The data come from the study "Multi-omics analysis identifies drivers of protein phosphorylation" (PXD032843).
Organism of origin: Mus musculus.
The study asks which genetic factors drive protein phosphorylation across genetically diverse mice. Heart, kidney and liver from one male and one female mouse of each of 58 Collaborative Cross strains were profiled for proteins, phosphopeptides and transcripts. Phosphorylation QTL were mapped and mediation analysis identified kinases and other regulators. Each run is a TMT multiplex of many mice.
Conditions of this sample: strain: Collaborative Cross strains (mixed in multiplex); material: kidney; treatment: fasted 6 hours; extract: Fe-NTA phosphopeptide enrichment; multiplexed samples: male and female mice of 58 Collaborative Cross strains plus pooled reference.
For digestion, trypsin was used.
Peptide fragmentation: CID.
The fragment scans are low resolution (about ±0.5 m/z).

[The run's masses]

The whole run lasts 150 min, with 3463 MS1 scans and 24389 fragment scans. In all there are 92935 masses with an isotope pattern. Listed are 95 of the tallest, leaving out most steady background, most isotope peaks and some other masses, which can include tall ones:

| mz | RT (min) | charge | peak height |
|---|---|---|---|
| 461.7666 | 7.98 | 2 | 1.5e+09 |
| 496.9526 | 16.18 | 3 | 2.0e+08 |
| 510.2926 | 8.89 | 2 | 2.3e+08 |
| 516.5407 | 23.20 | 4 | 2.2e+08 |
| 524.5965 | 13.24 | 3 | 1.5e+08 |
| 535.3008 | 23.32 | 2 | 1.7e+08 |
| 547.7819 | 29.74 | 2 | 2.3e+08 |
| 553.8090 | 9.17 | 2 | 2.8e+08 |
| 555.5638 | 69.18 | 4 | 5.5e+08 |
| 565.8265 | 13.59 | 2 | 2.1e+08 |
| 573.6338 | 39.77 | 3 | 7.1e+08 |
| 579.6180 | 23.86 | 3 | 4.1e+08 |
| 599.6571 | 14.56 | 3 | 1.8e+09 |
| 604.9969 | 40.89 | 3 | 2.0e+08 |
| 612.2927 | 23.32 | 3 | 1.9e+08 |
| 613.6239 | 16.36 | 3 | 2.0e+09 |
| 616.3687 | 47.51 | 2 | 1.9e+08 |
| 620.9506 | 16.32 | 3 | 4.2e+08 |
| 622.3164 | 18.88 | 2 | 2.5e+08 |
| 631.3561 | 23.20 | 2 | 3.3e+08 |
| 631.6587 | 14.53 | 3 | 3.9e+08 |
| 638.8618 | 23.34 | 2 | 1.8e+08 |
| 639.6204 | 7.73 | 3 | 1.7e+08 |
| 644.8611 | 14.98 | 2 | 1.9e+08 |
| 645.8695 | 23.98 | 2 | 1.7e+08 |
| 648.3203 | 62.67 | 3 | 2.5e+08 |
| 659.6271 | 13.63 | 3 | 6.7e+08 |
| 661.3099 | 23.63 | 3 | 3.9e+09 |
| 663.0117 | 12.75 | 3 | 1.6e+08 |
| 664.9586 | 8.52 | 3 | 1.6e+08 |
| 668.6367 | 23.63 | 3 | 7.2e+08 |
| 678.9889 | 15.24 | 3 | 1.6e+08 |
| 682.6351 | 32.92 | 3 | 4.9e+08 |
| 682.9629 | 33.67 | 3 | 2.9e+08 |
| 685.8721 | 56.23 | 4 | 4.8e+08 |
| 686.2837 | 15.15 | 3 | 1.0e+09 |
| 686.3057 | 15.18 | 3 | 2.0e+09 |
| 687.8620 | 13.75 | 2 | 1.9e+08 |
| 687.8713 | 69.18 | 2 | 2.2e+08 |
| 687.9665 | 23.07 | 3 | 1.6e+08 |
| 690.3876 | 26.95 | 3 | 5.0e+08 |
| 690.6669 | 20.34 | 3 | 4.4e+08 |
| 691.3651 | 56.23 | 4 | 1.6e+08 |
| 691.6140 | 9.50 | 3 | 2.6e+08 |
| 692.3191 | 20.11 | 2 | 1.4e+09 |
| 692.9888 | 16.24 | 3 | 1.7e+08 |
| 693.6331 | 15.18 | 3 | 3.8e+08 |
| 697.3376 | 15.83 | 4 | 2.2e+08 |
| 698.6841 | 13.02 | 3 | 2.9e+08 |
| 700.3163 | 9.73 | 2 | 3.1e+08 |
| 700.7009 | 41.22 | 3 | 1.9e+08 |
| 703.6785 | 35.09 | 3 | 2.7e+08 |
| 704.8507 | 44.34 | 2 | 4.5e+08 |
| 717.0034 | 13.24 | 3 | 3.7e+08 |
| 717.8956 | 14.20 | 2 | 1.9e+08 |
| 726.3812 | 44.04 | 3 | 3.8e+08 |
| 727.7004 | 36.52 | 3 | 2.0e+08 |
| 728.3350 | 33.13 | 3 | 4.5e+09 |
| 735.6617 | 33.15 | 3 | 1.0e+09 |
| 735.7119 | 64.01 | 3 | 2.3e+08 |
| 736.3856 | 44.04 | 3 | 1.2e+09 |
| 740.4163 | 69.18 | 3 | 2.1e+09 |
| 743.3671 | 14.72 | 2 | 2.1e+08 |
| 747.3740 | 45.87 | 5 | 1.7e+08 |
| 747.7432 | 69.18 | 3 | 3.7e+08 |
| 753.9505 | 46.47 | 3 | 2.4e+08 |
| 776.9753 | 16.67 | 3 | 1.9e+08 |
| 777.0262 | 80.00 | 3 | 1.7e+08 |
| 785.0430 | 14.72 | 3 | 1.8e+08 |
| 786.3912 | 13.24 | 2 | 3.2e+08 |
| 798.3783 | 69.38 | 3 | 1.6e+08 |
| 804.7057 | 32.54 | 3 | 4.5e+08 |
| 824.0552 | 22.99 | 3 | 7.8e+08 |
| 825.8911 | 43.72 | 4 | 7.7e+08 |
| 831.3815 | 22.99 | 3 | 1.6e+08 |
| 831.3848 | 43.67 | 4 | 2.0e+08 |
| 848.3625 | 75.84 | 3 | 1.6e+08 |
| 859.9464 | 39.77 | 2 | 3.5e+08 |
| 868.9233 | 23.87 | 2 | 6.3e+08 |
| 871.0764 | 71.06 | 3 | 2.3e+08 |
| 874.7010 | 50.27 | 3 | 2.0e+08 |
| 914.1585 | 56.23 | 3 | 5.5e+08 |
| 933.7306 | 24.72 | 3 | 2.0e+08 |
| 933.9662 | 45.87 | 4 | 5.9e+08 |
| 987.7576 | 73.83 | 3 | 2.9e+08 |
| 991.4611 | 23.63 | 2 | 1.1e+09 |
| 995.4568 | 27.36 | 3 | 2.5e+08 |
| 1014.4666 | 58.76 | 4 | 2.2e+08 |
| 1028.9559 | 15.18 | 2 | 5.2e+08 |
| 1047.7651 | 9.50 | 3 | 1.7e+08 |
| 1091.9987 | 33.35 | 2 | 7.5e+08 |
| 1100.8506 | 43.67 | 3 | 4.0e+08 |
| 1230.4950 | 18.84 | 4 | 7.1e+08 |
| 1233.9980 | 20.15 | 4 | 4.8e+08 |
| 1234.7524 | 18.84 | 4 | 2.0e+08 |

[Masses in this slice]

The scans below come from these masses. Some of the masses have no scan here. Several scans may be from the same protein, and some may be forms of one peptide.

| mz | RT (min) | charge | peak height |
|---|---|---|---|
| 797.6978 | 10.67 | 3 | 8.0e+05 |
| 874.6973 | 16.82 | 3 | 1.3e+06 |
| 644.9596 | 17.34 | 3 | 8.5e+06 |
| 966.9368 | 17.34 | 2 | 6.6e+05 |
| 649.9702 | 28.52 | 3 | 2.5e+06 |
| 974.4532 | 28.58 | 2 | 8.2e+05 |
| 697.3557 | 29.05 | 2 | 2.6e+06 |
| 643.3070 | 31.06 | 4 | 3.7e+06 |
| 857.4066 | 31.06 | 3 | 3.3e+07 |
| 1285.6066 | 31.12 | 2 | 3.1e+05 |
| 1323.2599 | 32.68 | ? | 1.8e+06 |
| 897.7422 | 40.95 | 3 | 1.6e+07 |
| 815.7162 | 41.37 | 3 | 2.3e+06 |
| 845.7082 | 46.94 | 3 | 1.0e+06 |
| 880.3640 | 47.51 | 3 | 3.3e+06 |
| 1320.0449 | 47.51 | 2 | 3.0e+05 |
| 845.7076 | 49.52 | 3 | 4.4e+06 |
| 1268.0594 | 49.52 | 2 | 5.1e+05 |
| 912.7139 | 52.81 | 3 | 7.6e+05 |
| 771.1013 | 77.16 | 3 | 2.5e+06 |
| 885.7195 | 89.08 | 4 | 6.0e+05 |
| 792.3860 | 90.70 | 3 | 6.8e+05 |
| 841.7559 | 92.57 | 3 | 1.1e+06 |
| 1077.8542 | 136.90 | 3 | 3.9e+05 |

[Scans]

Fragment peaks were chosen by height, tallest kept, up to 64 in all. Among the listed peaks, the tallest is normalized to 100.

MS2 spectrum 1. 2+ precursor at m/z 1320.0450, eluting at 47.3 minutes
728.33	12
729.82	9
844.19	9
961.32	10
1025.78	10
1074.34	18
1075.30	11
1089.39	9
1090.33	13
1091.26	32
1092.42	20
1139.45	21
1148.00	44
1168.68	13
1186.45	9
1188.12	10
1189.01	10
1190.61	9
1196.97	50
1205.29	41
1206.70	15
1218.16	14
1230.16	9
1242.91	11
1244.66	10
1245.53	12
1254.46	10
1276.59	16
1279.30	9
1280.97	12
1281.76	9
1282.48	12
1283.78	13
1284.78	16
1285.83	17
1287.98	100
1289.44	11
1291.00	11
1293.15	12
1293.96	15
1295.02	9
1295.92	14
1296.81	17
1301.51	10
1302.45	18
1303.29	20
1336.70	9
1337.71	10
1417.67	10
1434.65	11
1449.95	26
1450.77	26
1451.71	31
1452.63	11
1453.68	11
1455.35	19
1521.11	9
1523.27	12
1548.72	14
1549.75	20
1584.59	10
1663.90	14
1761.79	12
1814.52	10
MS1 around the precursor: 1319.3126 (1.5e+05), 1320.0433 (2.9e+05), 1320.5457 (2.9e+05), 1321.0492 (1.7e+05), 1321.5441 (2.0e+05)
Candidate: [TMTpro]-RVS[Phospho]VC[Carbamidomethyl]AETFNPDEEEEDND
How sure: 95%
Protein: cAMP-dependent protein kinase type II-alpha regulatory subunit (Prkar2a, P12367)
Peak assignments:
- 1196.97: b17²⁺
- 1148.00: b17-H3PO4²⁺
- 1205.29: y10
- 1091.26: y9
- 1092.42: y9+i
- 1074.34: y9-NH3 or b15²⁺
- 1548.72: b10
- 728.33: b4-H3PO4
- 1434.65: b9
- 1417.67: b9-NH3
- 1336.70: b9-H3PO4
- 1186.45: b7

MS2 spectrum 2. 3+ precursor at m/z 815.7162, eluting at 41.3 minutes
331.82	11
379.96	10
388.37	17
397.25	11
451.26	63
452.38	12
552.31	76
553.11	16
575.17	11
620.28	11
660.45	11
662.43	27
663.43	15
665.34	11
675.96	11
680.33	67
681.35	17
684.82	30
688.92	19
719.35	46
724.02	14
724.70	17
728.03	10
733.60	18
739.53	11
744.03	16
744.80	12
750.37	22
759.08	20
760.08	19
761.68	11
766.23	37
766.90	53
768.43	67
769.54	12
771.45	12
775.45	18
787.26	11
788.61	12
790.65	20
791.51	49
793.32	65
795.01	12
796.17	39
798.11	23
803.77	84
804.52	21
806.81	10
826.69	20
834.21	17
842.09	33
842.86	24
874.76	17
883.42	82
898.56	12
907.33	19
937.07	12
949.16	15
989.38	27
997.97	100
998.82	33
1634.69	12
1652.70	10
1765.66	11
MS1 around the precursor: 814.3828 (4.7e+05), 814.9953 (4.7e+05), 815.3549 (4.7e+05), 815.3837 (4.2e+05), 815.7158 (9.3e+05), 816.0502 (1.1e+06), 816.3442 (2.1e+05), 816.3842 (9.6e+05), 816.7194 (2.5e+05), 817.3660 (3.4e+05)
Candidate: [TMTpro]-DSGTMGS[Phospho]DSDESVIQTK[TMTpro]
How sure: 55%
Alternatives: [TMTpro]-DSGTMGSDS[Phospho]DESVIQTK[TMTpro] 35%
The peaks do not settle the modification site.
Protein: Interferon-induced helicase C domain-containing protein 1 (Ifih1, D2CGM5)
Peak assignments (best match):
- 997.97: b16²⁺
- 883.42: b14²⁺
- 552.31: y2
- 680.33: y3
- 768.43: b12-H2O²⁺
- 793.32: y4
- 451.26: y1
- 796.17: b5
- 842.09: y13-H3PO4²⁺
- 684.82: b11-H3PO4²⁺
- 826.69: b13²⁺
- 775.45: y4-H2O
- 733.60: b11²⁺
- 724.70: b11-H2O²⁺
- 834.21: b14-H3PO4²⁺
- 681.35: y3+i
- 553.11: y2+i
- 949.16: b16-H3PO4²⁺
- 452.38: y1+i
- 898.56: b15-H3PO4²⁺
- 665.34: b4
- 620.28: b10-H3PO4²⁺
- 1765.66: b14
- 397.25: y4²⁺

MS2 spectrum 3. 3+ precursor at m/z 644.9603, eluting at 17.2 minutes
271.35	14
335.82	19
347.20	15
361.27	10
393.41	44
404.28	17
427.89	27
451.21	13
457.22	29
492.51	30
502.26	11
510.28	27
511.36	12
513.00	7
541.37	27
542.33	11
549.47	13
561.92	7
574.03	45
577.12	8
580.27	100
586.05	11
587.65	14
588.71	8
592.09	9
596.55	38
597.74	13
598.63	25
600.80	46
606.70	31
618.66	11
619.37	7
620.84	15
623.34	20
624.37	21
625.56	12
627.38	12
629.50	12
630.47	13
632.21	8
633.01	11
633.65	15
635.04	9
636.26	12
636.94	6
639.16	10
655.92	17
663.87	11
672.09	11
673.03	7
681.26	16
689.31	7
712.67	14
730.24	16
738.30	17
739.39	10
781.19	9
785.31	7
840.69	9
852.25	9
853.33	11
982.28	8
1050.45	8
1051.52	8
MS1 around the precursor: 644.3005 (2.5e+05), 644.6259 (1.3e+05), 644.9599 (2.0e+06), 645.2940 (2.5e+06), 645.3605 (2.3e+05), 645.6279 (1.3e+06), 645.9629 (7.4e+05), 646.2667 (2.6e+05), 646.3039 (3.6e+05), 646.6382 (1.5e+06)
Candidate: [TMTpro]-VHEDS[Phospho]ENDLYATR
How sure: 99%
Protein: Chloride intracellular channel protein (Clic5, A0A668KLB7)
Peak assignments:
- 393.41: b4²⁺
- 606.70: b8-H3PO4²⁺
- 492.51: b6-H3PO4²⁺
- 541.37: b2 or b6²⁺
- 510.28: y4
- 427.89: b5-H3PO4²⁺
- 623.34: y5
- 335.82: b3²⁺
- 655.92: b8²⁺
- 404.28: b1
- 738.30: y6
- 347.20: y3
- 271.35: b2²⁺
- 549.47: b7-H3PO4²⁺
- 511.36: y4+i
- 639.16: p-H2O³⁺
- 739.39: y6+i
- 632.21: y10²⁺
- 1050.45: y9-H3PO4

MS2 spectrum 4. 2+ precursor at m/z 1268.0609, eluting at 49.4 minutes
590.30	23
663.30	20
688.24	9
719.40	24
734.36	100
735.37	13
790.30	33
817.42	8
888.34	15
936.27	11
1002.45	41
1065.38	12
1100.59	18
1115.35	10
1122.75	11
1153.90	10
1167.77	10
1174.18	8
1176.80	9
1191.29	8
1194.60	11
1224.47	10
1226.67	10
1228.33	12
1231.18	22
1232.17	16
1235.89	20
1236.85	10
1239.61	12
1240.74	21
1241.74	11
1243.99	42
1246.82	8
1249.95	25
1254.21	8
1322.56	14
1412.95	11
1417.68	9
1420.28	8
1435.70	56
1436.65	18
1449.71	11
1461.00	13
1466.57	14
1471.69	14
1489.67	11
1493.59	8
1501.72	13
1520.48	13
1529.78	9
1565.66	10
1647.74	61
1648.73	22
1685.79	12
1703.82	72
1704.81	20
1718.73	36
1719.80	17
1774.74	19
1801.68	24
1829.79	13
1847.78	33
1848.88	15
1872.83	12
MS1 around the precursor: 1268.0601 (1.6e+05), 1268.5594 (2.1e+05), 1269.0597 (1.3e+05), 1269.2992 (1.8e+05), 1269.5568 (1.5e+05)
Candidate: [TMTpro]-S[Phospho]TDEAPDLQEESDAPLYDR
How sure: 75%
Alternatives: [TMTpro]-ST[Phospho]DEAPDLQEESDAPLYDR 20%
The peaks do not settle the modification site.
Protein: Chloride intracellular channel protein (Clic5, A0A668KLB7)
Peak assignments (best match):
- 734.36: y6
- 1703.82: b13-H3PO4
- 1647.74: y14
- 1435.70: y12
- 1002.45: b7-H3PO4
- 1718.73: y15
- 1847.78: y16
- 790.30: b5-H3PO4
- 719.40: b4-H3PO4
- 1801.68: b13
- 590.30: b3-H3PO4
- 1648.73: y14+i
- 663.30: y5
- 1704.81: b13-H3PO4+i
- 1774.74: b14-H3PO4
- 1436.65: y12+i
- 1719.80: y15+i
- 1848.88: y16+i
- 888.34: b5
- 1322.56: y11
- 1829.79: y16-H2O
- 1501.72: b11-H3PO4
- 735.37: y6+i
- 1065.38: y9
- 1872.83: b14
- 1194.60: y10
- 936.27: y8
- 1417.68: y12-H2O
- 688.24: b3
- 817.42: b4

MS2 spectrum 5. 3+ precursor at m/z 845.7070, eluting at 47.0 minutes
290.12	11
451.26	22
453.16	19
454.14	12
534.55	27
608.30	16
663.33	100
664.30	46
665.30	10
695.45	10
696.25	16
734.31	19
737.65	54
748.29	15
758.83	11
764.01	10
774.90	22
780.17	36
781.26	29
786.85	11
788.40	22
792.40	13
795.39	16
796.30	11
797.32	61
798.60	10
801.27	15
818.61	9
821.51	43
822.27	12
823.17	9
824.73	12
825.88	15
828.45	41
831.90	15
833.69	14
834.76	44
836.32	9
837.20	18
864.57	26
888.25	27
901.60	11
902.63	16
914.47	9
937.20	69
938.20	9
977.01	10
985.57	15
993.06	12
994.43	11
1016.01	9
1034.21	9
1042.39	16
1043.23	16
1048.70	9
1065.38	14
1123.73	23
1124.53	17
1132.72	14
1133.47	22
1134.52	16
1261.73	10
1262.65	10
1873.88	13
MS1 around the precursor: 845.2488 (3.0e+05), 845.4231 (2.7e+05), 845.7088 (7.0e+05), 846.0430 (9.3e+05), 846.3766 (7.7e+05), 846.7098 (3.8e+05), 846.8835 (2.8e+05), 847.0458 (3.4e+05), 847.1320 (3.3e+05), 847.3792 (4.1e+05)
Candidate: [TMTpro]-STDEAPDLQEES[Phospho]DAPLYDR
How sure: 99%
Protein: Chloride intracellular channel protein (Clic5, A0A668KLB7)
Peak assignments:
- 663.33: y5
- 937.20: b14²⁺
- 664.30: y5+i
- 834.76: b12-H2O²⁺
- 864.57: y14²⁺
- 1123.73: b17²⁺
- 1133.47: b8
- 734.31: y6
- 453.16: y3
- 1042.39: b16²⁺
- 696.25: b10²⁺
- 1134.52: b8+i
- 608.30: b3
- 985.57: b15²⁺
- 993.06: b16-H3PO4²⁺
- 901.60: b13²⁺
- 290.12: y2
- 1261.73: b9
- 1262.65: b9+i

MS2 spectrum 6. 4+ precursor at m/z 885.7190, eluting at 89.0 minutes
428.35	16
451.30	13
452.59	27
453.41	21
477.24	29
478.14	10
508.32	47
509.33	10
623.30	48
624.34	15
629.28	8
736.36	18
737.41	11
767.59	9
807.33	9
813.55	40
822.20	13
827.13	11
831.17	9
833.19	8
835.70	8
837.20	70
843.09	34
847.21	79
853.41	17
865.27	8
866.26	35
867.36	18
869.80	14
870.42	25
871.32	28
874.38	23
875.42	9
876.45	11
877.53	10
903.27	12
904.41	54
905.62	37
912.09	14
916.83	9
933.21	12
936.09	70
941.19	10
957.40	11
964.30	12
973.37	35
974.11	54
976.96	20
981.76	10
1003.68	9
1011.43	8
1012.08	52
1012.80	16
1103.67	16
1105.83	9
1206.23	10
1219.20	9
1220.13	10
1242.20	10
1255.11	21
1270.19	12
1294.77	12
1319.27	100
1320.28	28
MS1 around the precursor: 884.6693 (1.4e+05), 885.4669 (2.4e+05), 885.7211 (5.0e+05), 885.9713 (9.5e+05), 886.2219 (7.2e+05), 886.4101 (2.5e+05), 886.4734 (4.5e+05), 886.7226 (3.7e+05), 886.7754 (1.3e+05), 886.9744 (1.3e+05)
Candidate: [TMTpro]-RVS[Phospho]PEPELQLRPYQMEVAQPALDGK[TMTpro]
How sure: 98%
Protein: Interferon-induced helicase C domain-containing protein 1 (Ifih1, D2CGM5)
Peak assignments:
- 904.41: y6
- 623.30: y3
- 508.32: y2
- 973.37: b22³⁺
- 477.24: b5²⁺ or b6-H3PO4²⁺
- 1255.11: b18²⁺
- 736.36: y4
- 428.35: b5-H3PO4²⁺
- 1103.67: y8
- 624.34: y3+i
- 451.30: y1
- 509.33: y2+i
- 767.59: b10²⁺
- 1219.20: b17²⁺
- 629.28: b3-H3PO4

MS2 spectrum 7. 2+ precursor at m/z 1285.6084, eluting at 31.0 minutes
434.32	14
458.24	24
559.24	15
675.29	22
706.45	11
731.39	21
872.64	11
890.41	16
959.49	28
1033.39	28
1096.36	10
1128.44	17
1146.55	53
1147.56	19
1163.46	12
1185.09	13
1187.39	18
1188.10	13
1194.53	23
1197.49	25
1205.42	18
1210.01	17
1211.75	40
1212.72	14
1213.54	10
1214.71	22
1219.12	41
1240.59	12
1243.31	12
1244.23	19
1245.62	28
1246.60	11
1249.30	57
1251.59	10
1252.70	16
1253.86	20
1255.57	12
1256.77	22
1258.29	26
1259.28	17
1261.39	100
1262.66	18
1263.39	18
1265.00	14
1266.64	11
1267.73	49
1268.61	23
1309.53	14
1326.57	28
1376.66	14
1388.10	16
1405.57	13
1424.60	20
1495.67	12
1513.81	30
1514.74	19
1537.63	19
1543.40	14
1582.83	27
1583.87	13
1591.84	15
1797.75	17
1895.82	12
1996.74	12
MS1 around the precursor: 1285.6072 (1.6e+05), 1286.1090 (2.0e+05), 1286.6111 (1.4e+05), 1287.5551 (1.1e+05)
Candidate: [TMTpro]-EAGLSQS[Phospho]HDDLSNTTATPSVR
How sure: 85%
Alternatives: [TMTpro]-EAGLS[Phospho]QSHDDLSNTTATPSVR 10%
The peaks do not settle the modification site.
Protein: Phospholipid transfer protein C2CD2L (C2cd2l, Q80X80)
Peak assignments (best match):
- 1261.39: y12
- 1146.55: y11
- 1211.75: b9-H3PO4
- 1513.81: y14
- 959.49: b7-H3PO4
- 1326.57: b10-H3PO4
- 1033.39: y19²⁺ or y10
- 1582.83: y15-H3PO4
- 458.24: y4
- 1194.53: b8
- 675.29: b4
- 731.39: y7
- 1424.60: b10
- 1147.56: y11+i
- 1537.63: b11
- 1514.74: y14+i
- 1797.75: y17-H3PO4
- 890.41: b6
- 559.24: y5
- 1309.53: b9
- 434.32: b1
- 1212.72: b9-H3PO4+i
- 1376.66: y13
- 1583.87: y15-H3PO4+i
- 1895.82: y17
- 1495.67: y14-H2O

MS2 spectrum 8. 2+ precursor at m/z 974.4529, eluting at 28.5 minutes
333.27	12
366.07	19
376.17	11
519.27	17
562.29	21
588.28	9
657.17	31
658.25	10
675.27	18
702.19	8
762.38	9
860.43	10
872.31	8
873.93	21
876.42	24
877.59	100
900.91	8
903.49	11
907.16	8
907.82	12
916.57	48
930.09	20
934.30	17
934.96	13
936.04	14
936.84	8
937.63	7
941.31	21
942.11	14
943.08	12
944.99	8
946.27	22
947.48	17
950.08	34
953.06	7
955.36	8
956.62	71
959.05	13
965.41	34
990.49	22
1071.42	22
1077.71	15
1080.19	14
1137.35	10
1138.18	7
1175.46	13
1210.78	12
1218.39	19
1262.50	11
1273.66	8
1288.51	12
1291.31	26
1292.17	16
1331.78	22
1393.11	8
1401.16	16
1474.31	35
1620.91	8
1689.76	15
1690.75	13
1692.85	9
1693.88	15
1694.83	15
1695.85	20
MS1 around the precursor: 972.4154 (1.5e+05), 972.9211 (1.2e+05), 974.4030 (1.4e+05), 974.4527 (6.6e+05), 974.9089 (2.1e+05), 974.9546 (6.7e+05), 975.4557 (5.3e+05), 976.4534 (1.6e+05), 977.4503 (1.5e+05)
Candidate: [TMTpro]-AGEISDLSANS[Phospho]GETGR
How sure: 95%
Protein: a variant or close relative of Sodium/potassium-transporting ATPase subunit gamma (Fxyd2, Q04646)
Peak assignments:
- 877.59: b6
- 965.41: p-H2O²⁺
- 1331.78: b11-H3PO4
- 990.49: b7
- 1071.42: y10
- 562.29: b3
- 941.31: y9-NH3
- 675.27: b4
- 519.27: y5
- 1175.46: y12-H3PO4
- 1288.51: y13-H3PO4
- 333.27: y3
- 1262.50: b10
- 376.17: b1
- 860.43: y9-H3PO4 or b6-NH3
- 762.38: b5
- 588.28: y6-H3PO4
- 702.19: y7-H3PO4

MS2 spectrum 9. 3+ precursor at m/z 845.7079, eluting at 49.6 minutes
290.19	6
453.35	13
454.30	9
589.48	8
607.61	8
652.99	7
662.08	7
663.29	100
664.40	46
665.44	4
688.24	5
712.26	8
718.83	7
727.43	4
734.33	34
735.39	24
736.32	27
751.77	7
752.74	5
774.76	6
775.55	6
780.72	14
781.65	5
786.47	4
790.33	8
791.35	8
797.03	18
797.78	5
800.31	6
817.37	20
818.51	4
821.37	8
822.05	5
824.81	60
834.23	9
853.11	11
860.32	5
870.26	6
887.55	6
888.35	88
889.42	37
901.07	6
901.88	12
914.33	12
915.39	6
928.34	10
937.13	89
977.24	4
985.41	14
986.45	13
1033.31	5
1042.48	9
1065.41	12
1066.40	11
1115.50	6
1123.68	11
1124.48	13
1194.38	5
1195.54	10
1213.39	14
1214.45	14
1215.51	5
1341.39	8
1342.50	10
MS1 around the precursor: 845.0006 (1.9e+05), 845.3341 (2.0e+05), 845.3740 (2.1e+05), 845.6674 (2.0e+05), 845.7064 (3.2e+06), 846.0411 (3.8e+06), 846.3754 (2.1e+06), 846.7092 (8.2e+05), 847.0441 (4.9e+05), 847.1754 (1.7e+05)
The same precursor as scan 5, but 3 min later. A modification may sit on another residue here, which would move the fragments between the two sites. Shared peaks include that scan's b14²⁺, b17²⁺, y2, y3, y5 and y6.
Candidate: [TMTpro]-ST[Phospho]DEAPDLQEESDAPLYDR
How sure: 65%
Alternatives: [TMTpro]-S[Phospho]TDEAPDLQEESDAPLYDR 35%
The peaks do not settle the modification site.
Protein: Chloride intracellular channel protein (Clic5, A0A668KLB7)
Peak assignments (best match):
- 663.29: y5
- 937.13: b14²⁺
- 888.35: b5
- 824.81: y14²⁺
- 664.40: y5+i
- 889.42: b5+i
- 734.33: y6
- 817.37: b4
- 1213.39: b8
- 985.41: b6
- 1214.45: b8+i
- 453.35: y3
- 1065.41: y9
- 1123.68: b17²⁺
- 1195.54: b8-H2O
- 928.34: b14-H2O²⁺ or b14-NH3²⁺
- 790.33: b5-H3PO4
- 718.83: y12²⁺
- 1115.50: b8-H3PO4
- 290.19: y2
- 870.26: b5-H2O
- 887.55: b6-H3PO4
- 688.24: b3
- 1194.38: y10
- 818.51: b4+i

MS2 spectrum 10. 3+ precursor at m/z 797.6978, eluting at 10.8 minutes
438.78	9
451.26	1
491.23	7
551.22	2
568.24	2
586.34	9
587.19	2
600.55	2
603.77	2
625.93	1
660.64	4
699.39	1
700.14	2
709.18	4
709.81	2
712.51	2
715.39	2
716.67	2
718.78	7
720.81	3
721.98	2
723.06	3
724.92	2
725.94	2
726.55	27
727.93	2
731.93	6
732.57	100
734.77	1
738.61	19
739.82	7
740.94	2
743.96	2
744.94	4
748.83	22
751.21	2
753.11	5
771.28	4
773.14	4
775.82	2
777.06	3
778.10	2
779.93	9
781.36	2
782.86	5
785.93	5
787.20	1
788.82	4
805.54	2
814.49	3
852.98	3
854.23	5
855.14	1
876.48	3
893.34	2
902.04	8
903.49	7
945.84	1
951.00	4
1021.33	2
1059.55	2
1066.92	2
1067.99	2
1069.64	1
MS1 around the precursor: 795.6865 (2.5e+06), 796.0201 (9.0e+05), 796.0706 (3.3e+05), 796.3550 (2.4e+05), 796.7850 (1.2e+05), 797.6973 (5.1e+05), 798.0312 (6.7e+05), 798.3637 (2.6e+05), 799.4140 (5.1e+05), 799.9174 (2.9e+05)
Candidate: [TMTpro]-ADGGRDS[Phospho]RPAS[Phospho]AAEPGGSLR
How sure: 90%
Protein: Phospholipid transfer protein C2CD2L (C2cd2l, Q80X80)
Peak assignments:
- 586.34: y6
- 438.78: b6²⁺
- 902.04: y18-H3PO4²⁺
- 718.78: b11-H3PO4²⁺
- 491.23: b2
- 951.00: y18²⁺
- 876.48: b6
- 715.39: y7
- 587.19: y6+i

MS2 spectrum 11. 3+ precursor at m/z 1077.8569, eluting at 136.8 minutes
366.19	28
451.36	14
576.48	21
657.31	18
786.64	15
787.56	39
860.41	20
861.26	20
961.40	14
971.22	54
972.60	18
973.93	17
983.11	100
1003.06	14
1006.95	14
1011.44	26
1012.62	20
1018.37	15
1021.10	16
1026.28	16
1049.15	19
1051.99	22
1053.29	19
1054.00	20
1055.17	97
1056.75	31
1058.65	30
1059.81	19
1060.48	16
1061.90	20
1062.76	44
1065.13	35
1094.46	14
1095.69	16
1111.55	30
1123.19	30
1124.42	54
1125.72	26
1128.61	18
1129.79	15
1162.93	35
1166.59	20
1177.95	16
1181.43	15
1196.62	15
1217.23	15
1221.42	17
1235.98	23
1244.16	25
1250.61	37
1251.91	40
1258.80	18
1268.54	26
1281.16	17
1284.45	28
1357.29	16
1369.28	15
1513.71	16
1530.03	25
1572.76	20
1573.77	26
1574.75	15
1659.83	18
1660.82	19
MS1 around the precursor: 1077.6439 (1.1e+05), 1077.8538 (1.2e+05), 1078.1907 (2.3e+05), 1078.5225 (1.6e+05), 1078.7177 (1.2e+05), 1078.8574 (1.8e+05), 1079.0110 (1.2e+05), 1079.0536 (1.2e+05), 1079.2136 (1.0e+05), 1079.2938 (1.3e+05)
Candidate: [TMTpro]-SQS[Phospho]NPILGSPFFPYFANQDSYAAAVR
How sure: 75%
Alternatives: [TMTpro]-S[Phospho]QSNPILGSPFFPYFANQDSYAAAVR 15%
The peaks do not settle the modification site.
Protein: Mitogen-activated protein kinase kinase kinase 20 (Map3k20, Q9ESL4)
Peak assignments (best match):
- 1124.42: b7
- 1250.61: b9-H2O
- 1268.54: b9
- 1011.44: b6
- 1012.62: b6+i
- 1572.76: y14
- 860.41: y15²⁺
- 1660.82: b12+i
- 1659.83: b12
- 1026.28: y18²⁺
- 1060.48: b16-H2O²⁺
- 786.64: y14²⁺
- 1181.43: b8
- 1094.46: y10

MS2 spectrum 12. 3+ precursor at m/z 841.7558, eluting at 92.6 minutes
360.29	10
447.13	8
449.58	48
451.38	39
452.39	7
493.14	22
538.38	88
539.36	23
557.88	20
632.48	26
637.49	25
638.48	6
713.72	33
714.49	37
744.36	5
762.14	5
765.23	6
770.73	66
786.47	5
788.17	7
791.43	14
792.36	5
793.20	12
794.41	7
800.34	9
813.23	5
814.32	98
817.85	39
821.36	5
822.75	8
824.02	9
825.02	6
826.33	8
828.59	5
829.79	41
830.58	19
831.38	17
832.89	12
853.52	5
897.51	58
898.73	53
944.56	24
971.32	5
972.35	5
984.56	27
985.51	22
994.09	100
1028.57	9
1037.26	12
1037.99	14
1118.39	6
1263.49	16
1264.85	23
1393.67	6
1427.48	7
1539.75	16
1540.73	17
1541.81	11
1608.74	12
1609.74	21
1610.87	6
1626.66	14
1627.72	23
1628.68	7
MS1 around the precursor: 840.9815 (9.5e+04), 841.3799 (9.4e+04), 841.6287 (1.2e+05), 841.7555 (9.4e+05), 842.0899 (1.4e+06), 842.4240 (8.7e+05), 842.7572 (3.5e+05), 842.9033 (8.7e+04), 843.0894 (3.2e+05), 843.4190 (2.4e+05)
Candidate: [TMTpro]-LES[Phospho]QEYEYLSPYVSK[TMTpro]
How sure: 90%
Alternatives: [TMTpro]-LESQEY[Phospho]EYLSPYVSK[TMTpro] 10%
The peaks do not settle the modification site.
Protein: Chloride intracellular channel protein (Clic5, A0A668KLB7)
Peak assignments (best match):
- 814.32: b10²⁺
- 538.38: y2
- 770.73: b9²⁺
- 897.51: y5
- 449.58: y5²⁺
- 451.38: y1
- 713.72: b8²⁺
- 984.56: y6
- 632.48: b7²⁺
- 637.49: y3
- 539.36: y2+i
- 493.14: y6²⁺
- 1609.74: b10-NH3
- 1540.73: b9+i
- 1539.75: b9
- 1263.49: b7
- 1626.66: b10
- 1037.26: b14²⁺
- 1608.74: b10-H2O
- 452.39: y1+i
- 638.48: y3+i
- 1610.87: b10-NH3+i
- 765.23: b10-H3PO4²⁺
- 853.52: b11-H2O²⁺
- 744.36: b4-H3PO4

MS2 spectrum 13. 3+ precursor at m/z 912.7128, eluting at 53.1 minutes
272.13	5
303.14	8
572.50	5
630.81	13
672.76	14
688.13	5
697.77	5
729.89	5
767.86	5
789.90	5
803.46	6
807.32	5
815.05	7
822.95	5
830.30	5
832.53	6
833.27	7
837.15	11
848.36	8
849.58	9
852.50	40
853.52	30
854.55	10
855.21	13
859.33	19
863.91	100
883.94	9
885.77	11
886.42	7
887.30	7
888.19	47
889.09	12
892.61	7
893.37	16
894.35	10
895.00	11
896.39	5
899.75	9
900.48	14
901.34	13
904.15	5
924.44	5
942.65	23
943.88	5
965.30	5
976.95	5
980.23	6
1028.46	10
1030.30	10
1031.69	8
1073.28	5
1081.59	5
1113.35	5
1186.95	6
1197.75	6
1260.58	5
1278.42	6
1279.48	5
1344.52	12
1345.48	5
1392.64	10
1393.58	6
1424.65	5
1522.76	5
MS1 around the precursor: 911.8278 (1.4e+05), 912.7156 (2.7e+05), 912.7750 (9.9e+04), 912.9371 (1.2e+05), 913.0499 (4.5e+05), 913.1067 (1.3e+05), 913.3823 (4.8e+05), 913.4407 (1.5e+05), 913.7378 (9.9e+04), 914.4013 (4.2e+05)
Candidate: [TMTpro]-VS[Phospho]VC[Carbamidomethyl]AETFNPDEEEEDNDPR
How sure: 90%
Protein: cAMP-dependent protein kinase type II-alpha regulatory subunit (Prkar2a, P12367)
Peak assignments:
- 672.76: y11²⁺
- 1344.52: y11
- 1392.64: b9
- 1030.30: b6
- 1393.58: b9+i
- 1278.42: b8
- 1279.48: b8+i
- 729.89: y12²⁺
- 272.13: y2
- 1260.58: b8-H2O
- 830.30: b4
- 1345.48: y11+i
- 572.50: b3-H3PO4

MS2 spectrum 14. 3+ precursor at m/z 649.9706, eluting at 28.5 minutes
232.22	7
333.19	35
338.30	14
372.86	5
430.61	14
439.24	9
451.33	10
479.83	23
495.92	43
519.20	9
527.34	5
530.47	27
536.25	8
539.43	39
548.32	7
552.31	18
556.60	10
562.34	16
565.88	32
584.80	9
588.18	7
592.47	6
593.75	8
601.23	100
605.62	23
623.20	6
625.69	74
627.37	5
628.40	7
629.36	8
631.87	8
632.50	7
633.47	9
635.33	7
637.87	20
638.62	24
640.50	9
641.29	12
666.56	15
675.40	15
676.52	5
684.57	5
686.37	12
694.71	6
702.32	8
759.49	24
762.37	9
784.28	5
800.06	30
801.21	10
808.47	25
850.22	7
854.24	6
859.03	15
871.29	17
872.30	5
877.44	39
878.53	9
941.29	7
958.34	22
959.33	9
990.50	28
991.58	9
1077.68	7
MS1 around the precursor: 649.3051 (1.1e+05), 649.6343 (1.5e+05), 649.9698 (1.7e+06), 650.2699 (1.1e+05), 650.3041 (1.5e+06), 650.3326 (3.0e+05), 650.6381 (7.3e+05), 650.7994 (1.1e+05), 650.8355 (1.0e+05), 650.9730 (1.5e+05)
Same neutral mass as scan 8, in a different charge state and at about the same time. Recurring here: that scan's b3, b4, b5, b6, b7, y3 and y5.
Candidate: [TMTpro]-AGEISDLSANS[Phospho]GETGR
How sure: 99%
Protein: a variant or close relative of Sodium/potassium-transporting ATPase subunit gamma (Fxyd2, Q04646)
Peak assignments:
- 495.92: b7²⁺
- 539.43: b8²⁺
- 877.44: b6
- 333.19: y3
- 565.88: b9-H2O²⁺
- 990.50: b7
- 530.47: b8-H2O²⁺
- 808.47: b13²⁺
- 759.49: b13-H3PO4²⁺
- 479.83: y9²⁺
- 958.34: y9
- 871.29: y8
- 562.34: b3
- 675.40: b4
- 666.56: b11-H3PO4²⁺
- 859.03: b14²⁺
- 338.30: b4²⁺
- 686.37: y6
- 959.33: y9+i
- 519.20: y5
- 762.37: b5
- 878.53: b6+i
- 584.80: y11-H2O²⁺
- 991.58: b7+i
- 702.32: y7-H3PO4
- 536.25: y10²⁺
- 631.87: b10²⁺
- 593.75: y11²⁺
- 232.22: y2
- 1077.68: b8
- 628.40: y12-H2O²⁺
- 941.29: y9-NH3
- 694.71: b12-H3PO4²⁺
- 854.24: y8-NH3
- 676.52: b4+i
- 527.34: y10-H2O²⁺
- 872.30: y8+i

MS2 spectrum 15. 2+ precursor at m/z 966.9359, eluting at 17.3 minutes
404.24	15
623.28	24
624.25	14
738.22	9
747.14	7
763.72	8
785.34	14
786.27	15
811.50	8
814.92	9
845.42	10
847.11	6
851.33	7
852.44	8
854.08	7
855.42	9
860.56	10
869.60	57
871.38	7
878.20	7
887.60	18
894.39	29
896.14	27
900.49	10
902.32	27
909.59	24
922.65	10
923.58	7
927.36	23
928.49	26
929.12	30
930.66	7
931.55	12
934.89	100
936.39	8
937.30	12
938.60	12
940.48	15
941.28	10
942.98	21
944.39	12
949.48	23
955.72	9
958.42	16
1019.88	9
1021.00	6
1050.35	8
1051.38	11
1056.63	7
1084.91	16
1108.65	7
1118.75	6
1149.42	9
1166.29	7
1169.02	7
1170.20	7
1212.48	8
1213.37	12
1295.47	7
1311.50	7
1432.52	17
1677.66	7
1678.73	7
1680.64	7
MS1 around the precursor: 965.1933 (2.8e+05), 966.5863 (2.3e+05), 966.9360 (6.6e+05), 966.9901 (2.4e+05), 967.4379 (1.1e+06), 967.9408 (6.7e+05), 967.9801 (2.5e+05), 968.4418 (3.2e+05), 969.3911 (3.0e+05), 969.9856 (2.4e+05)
Same neutral mass as scan 3, in a different charge state and at about the same time. The peaks in common include that scan's b1, y5 and y6.
Candidate: [TMTpro]-VHEDS[Phospho]ENDLYATR
How sure: 99%
Protein: Chloride intracellular channel protein (Clic5, A0A668KLB7)
Peak assignments:
- 623.28: y5
- 404.24: b1
- 785.34: b4
- 738.22: y6
- 852.44: y7
- 1212.48: b8-H3PO4
- 1050.35: y9-H3PO4

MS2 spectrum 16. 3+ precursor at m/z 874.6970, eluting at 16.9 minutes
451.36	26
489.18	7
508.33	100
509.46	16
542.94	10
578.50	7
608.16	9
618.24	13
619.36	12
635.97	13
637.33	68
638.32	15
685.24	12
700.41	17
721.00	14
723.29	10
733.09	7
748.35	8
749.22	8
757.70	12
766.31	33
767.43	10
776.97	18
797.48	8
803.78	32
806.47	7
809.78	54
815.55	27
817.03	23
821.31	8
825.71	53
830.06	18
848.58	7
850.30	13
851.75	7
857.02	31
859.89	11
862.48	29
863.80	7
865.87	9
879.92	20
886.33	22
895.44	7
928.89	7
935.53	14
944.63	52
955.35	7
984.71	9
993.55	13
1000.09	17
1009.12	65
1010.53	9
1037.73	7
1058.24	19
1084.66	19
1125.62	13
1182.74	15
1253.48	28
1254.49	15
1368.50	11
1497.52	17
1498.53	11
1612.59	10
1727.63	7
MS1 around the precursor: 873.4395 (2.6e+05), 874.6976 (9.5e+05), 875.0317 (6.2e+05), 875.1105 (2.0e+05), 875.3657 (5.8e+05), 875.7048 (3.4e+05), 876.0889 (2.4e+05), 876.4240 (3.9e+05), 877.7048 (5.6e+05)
Candidate: [TMTpro]-STDDYS[Phospho]EADEDDEEEGK[TMTpro]
How sure: 95%
Protein: Remodeling and spacing factor 1 (Rsf1, E9PWW9)
Peak assignments:
- 508.33: y2
- 637.33: y3
- 1009.12: b15-H3PO4²⁺
- 944.63: b14-H3PO4²⁺
- 766.31: y4
- 1253.48: b8
- 815.55: b12-H3PO4²⁺
- 451.36: y1
- 886.33: b5
- 879.92: b13-H3PO4²⁺
- 1058.24: b15²⁺
- 700.41: b10-H3PO4²⁺
- 1497.52: b10
- 509.46: y2+i
- 638.32: y3+i
- 721.00: y10²⁺
- 618.24: b8-H2O²⁺
- 993.55: b14²⁺ or y6-NH3
- 635.97: b9-H3PO4²⁺
- 1125.62: y7
- 685.24: y9²⁺ or b9²⁺
- 757.70: b11-H3PO4²⁺
- 1498.53: b10+i
- 1368.50: b9
- 859.89: y12-H2O²⁺
- 767.43: y4+i
- 723.29: b4
- 1612.59: b11
- 1010.53: y6
- 608.16: b3
- 748.35: y4-H2O
- 928.89: b13²⁺
- 955.35: b6-H3PO4
- 895.44: y5
- 1727.63: b12
- 1037.73: b16-H3PO4²⁺
- 578.50: b8-H3PO4²⁺

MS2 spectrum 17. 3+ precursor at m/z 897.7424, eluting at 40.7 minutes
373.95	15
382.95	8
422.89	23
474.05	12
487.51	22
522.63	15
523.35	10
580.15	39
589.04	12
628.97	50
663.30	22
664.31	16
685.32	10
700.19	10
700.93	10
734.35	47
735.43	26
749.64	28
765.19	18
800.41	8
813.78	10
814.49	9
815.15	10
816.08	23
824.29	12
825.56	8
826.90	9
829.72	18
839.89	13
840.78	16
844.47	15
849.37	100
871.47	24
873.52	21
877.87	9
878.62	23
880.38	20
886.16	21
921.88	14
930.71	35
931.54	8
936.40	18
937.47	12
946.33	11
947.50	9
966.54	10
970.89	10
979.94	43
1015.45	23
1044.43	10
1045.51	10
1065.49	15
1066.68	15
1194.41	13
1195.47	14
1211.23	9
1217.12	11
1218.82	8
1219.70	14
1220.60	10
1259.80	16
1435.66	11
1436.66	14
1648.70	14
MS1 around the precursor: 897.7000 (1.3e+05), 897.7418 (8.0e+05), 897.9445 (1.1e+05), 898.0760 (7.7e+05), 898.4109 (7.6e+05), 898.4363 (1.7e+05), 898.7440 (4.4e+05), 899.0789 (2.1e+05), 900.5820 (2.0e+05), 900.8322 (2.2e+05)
Candidate: [TMTpro]-RS[Phospho]TDEAPDLQEESDAPLYDR
How sure: 70%
Alternatives: [TMTpro]-RST[Phospho]DEAPDLQEESDAPLYDR 30%
The peaks do not settle the modification site.
Protein: Chloride intracellular channel protein (Clic5, A0A668KLB7)
Peak assignments (best match):
- 849.37: y7
- 628.97: b8²⁺
- 734.35: y6
- 580.15: b8-H3PO4²⁺
- 930.71: b14-H3PO4²⁺
- 749.64: b10²⁺
- 735.43: y6+i
- 422.89: b4²⁺
- 878.62: b12²⁺
- 663.30: y5
- 936.40: y8
- 1065.49: y9
- 373.95: b4-H3PO4²⁺
- 844.47: b4
- 522.63: b6²⁺ or b7-H3PO4²⁺
- 921.88: b13²⁺
- 1194.41: y10
- 937.47: y8+i
- 824.29: y14²⁺
- 1435.66: y12
- 813.78: b11²⁺
- 1044.43: b6
- 685.32: b9²⁺

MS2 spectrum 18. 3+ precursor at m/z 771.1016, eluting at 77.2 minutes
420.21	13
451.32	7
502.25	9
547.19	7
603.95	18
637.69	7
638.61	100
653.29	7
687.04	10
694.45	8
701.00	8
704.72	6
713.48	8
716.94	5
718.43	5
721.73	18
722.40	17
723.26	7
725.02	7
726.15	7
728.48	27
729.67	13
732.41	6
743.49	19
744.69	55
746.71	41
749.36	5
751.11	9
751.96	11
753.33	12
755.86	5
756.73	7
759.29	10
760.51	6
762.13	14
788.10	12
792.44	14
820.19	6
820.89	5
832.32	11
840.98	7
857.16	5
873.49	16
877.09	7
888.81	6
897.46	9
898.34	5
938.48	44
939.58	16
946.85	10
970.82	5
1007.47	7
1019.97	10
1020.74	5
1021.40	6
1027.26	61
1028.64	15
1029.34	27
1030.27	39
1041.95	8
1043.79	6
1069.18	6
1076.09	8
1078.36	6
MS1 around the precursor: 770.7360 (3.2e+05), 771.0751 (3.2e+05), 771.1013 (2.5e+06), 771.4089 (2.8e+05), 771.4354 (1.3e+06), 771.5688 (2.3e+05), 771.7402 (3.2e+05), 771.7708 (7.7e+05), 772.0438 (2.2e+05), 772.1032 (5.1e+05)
Candidate: [TMTpro]-DIQK[TMTpro]LS[Phospho]PIPEEVVR
How sure: 99%
Protein: Remodeling and spacing factor 1 (Rsf1, E9PWW9)
Peak assignments:
- 638.61: b6-H3PO4²⁺
- 938.48: y8
- 728.48: y6
- 743.49: b8-H3PO4²⁺
- 603.95: b5²⁺
- 939.58: y8+i
- 792.44: b8²⁺ or b9-H3PO4²⁺
- 729.67: y6+i
- 420.21: b1
- 1019.97: b12²⁺ or b13-H3PO4²⁺
- 687.04: b7-H3PO4²⁺
- 946.85: y13²⁺
- 502.25: y4
- 1007.47: y9-H3PO4
- 1069.18: b13²⁺
- 970.82: b12-H3PO4²⁺

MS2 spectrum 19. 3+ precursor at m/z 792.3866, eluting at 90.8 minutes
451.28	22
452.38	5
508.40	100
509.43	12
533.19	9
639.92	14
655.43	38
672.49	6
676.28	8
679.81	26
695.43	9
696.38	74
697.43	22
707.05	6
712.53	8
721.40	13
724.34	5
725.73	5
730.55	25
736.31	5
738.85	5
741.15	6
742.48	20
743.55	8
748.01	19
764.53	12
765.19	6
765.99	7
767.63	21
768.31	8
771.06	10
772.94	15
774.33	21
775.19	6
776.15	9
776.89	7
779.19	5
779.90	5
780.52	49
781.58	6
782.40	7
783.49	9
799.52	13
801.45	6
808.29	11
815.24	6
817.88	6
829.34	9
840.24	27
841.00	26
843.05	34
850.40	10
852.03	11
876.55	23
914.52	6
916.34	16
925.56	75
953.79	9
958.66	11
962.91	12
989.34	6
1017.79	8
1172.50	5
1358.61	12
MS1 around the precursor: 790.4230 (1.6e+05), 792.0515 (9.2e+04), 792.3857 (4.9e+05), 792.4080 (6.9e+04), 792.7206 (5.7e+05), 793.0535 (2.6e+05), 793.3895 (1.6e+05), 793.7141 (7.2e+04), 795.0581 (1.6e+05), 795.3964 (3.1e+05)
Candidate: [TMTpro]-DLYPS[Phospho]PDWTSSSFGK[TMTpro]
How sure: 98%
Protein: U2 small nuclear ribonucleoprotein auxiliary factor 35 kDa subunit-related protein 2 (Zrsr2, Q62377)
Peak assignments:
- 508.40: y2
- 925.56: b13-H2O²⁺
- 696.38: b3
- 655.43: y3
- 840.24: y12²⁺
- 679.81: b8²⁺
- 730.55: b9²⁺
- 697.43: b3+i
- 451.28: y1
- 774.33: b10²⁺
- 742.48: y4
- 721.40: b9-H2O²⁺
- 962.91: b14²⁺
- 1358.61: b8
- 852.03: b12-H2O²⁺
- 829.34: y5
- 533.19: b2
- 743.55: y4+i
- 768.31: b11-H3PO4²⁺
- 1172.50: b7
- 452.38: y1+i

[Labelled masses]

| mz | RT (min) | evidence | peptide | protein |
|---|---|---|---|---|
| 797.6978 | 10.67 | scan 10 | [TMTpro]-ADGGRDS[Phospho]RPAS[Phospho]AAEPGGSLR | C2cd2l |
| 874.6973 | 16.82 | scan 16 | [TMTpro]-STDDYS[Phospho]EADEDDEEEGK[TMTpro] | Rsf1 |
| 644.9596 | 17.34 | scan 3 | [TMTpro]-VHEDS[Phospho]ENDLYATR | Clic5 |
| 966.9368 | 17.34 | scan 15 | [TMTpro]-VHEDS[Phospho]ENDLYATR | Clic5 |
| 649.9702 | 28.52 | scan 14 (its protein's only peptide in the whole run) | [TMTpro]-AGEISDLSANS[Phospho]GETGR | a variant or close relative of Fxyd2 (rests on one peptide) |
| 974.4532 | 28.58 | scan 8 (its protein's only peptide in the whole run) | [TMTpro]-AGEISDLSANS[Phospho]GETGR | a variant or close relative of Fxyd2 (rests on one peptide) |
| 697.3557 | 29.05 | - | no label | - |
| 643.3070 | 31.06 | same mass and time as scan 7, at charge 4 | [TMTpro]-EAGLSQS[Phospho]HDDLSNTTATPSVR (site uncertain) | C2cd2l |
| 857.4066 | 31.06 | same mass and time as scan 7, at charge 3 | [TMTpro]-EAGLSQS[Phospho]HDDLSNTTATPSVR (site uncertain) | C2cd2l |
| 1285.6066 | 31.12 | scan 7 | [TMTpro]-EAGLSQS[Phospho]HDDLSNTTATPSVR (site uncertain) | C2cd2l |
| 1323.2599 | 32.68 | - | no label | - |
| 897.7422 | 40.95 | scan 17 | [TMTpro]-RS[Phospho]TDEAPDLQEESDAPLYDR (site uncertain) | Clic5 |
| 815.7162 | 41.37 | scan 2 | [TMTpro]-DSGTMGS[Phospho]DSDESVIQTK[TMTpro] (site uncertain) | Ifih1 |
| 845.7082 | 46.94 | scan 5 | [TMTpro]-STDEAPDLQEES[Phospho]DAPLYDR | Clic5 |
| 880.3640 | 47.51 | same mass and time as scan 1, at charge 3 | [TMTpro]-RVS[Phospho]VC[Carbamidomethyl]AETFNPDEEEEDND | Prkar2a |
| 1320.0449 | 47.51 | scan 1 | [TMTpro]-RVS[Phospho]VC[Carbamidomethyl]AETFNPDEEEEDND | Prkar2a |
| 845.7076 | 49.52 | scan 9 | [TMTpro]-ST[Phospho]DEAPDLQEESDAPLYDR (site uncertain) | Clic5 |
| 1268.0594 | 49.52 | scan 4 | [TMTpro]-S[Phospho]TDEAPDLQEESDAPLYDR (site uncertain) | Clic5 |
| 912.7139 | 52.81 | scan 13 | [TMTpro]-VS[Phospho]VC[Carbamidomethyl]AETFNPDEEEEDNDPR | Prkar2a |
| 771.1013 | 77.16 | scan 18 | [TMTpro]-DIQK[TMTpro]LS[Phospho]PIPEEVVR | Rsf1 |
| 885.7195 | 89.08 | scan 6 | [TMTpro]-RVS[Phospho]PEPELQLRPYQMEVAQPALDGK[TMTpro] | Ifih1 |
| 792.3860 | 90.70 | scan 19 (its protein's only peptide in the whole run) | [TMTpro]-DLYPS[Phospho]PDWTSSSFGK[TMTpro] | Zrsr2 (rests on one peptide) |
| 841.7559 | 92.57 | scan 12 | [TMTpro]-LES[Phospho]QEYEYLSPYVSK[TMTpro] (site uncertain) | Clic5 |
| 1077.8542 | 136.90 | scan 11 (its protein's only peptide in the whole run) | [TMTpro]-SQS[Phospho]NPILGSPFFPYFANQDSYAAAVR (site uncertain) | Map3k20 (rests on one peptide) |

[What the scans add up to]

- Scans 1 and 13: 2 peptides of cAMP-dependent protein kinase type II-alpha regulatory subunit (Prkar2a, P12367). These scans cover residues 94-114 of its 401 residues.
- Scans 2 and 6: 2 peptides of Interferon-induced helicase C domain-containing protein 1 (Ifih1, D2CGM5). These scans cover residues 283-324 of its 1025 residues.
- Scans 3, 4, 5, 9, 12, 15 and 17: 4 peptides of Chloride intracellular channel protein (Clic5, A0A668KLB7). These scans cover residues 15-62 of its 485 residues.
- Scans 7 and 10: 2 peptides of Phospholipid transfer protein C2CD2L (C2cd2l, Q80X80). These scans cover residues 42-61 and 656-676 of its 706 residues.
- Scans 16 and 18: 2 peptides of Remodeling and spacing factor 1 (Rsf1, E9PWW9). These scans cover residues 603-616 and 1281-1297 of its 1441 residues.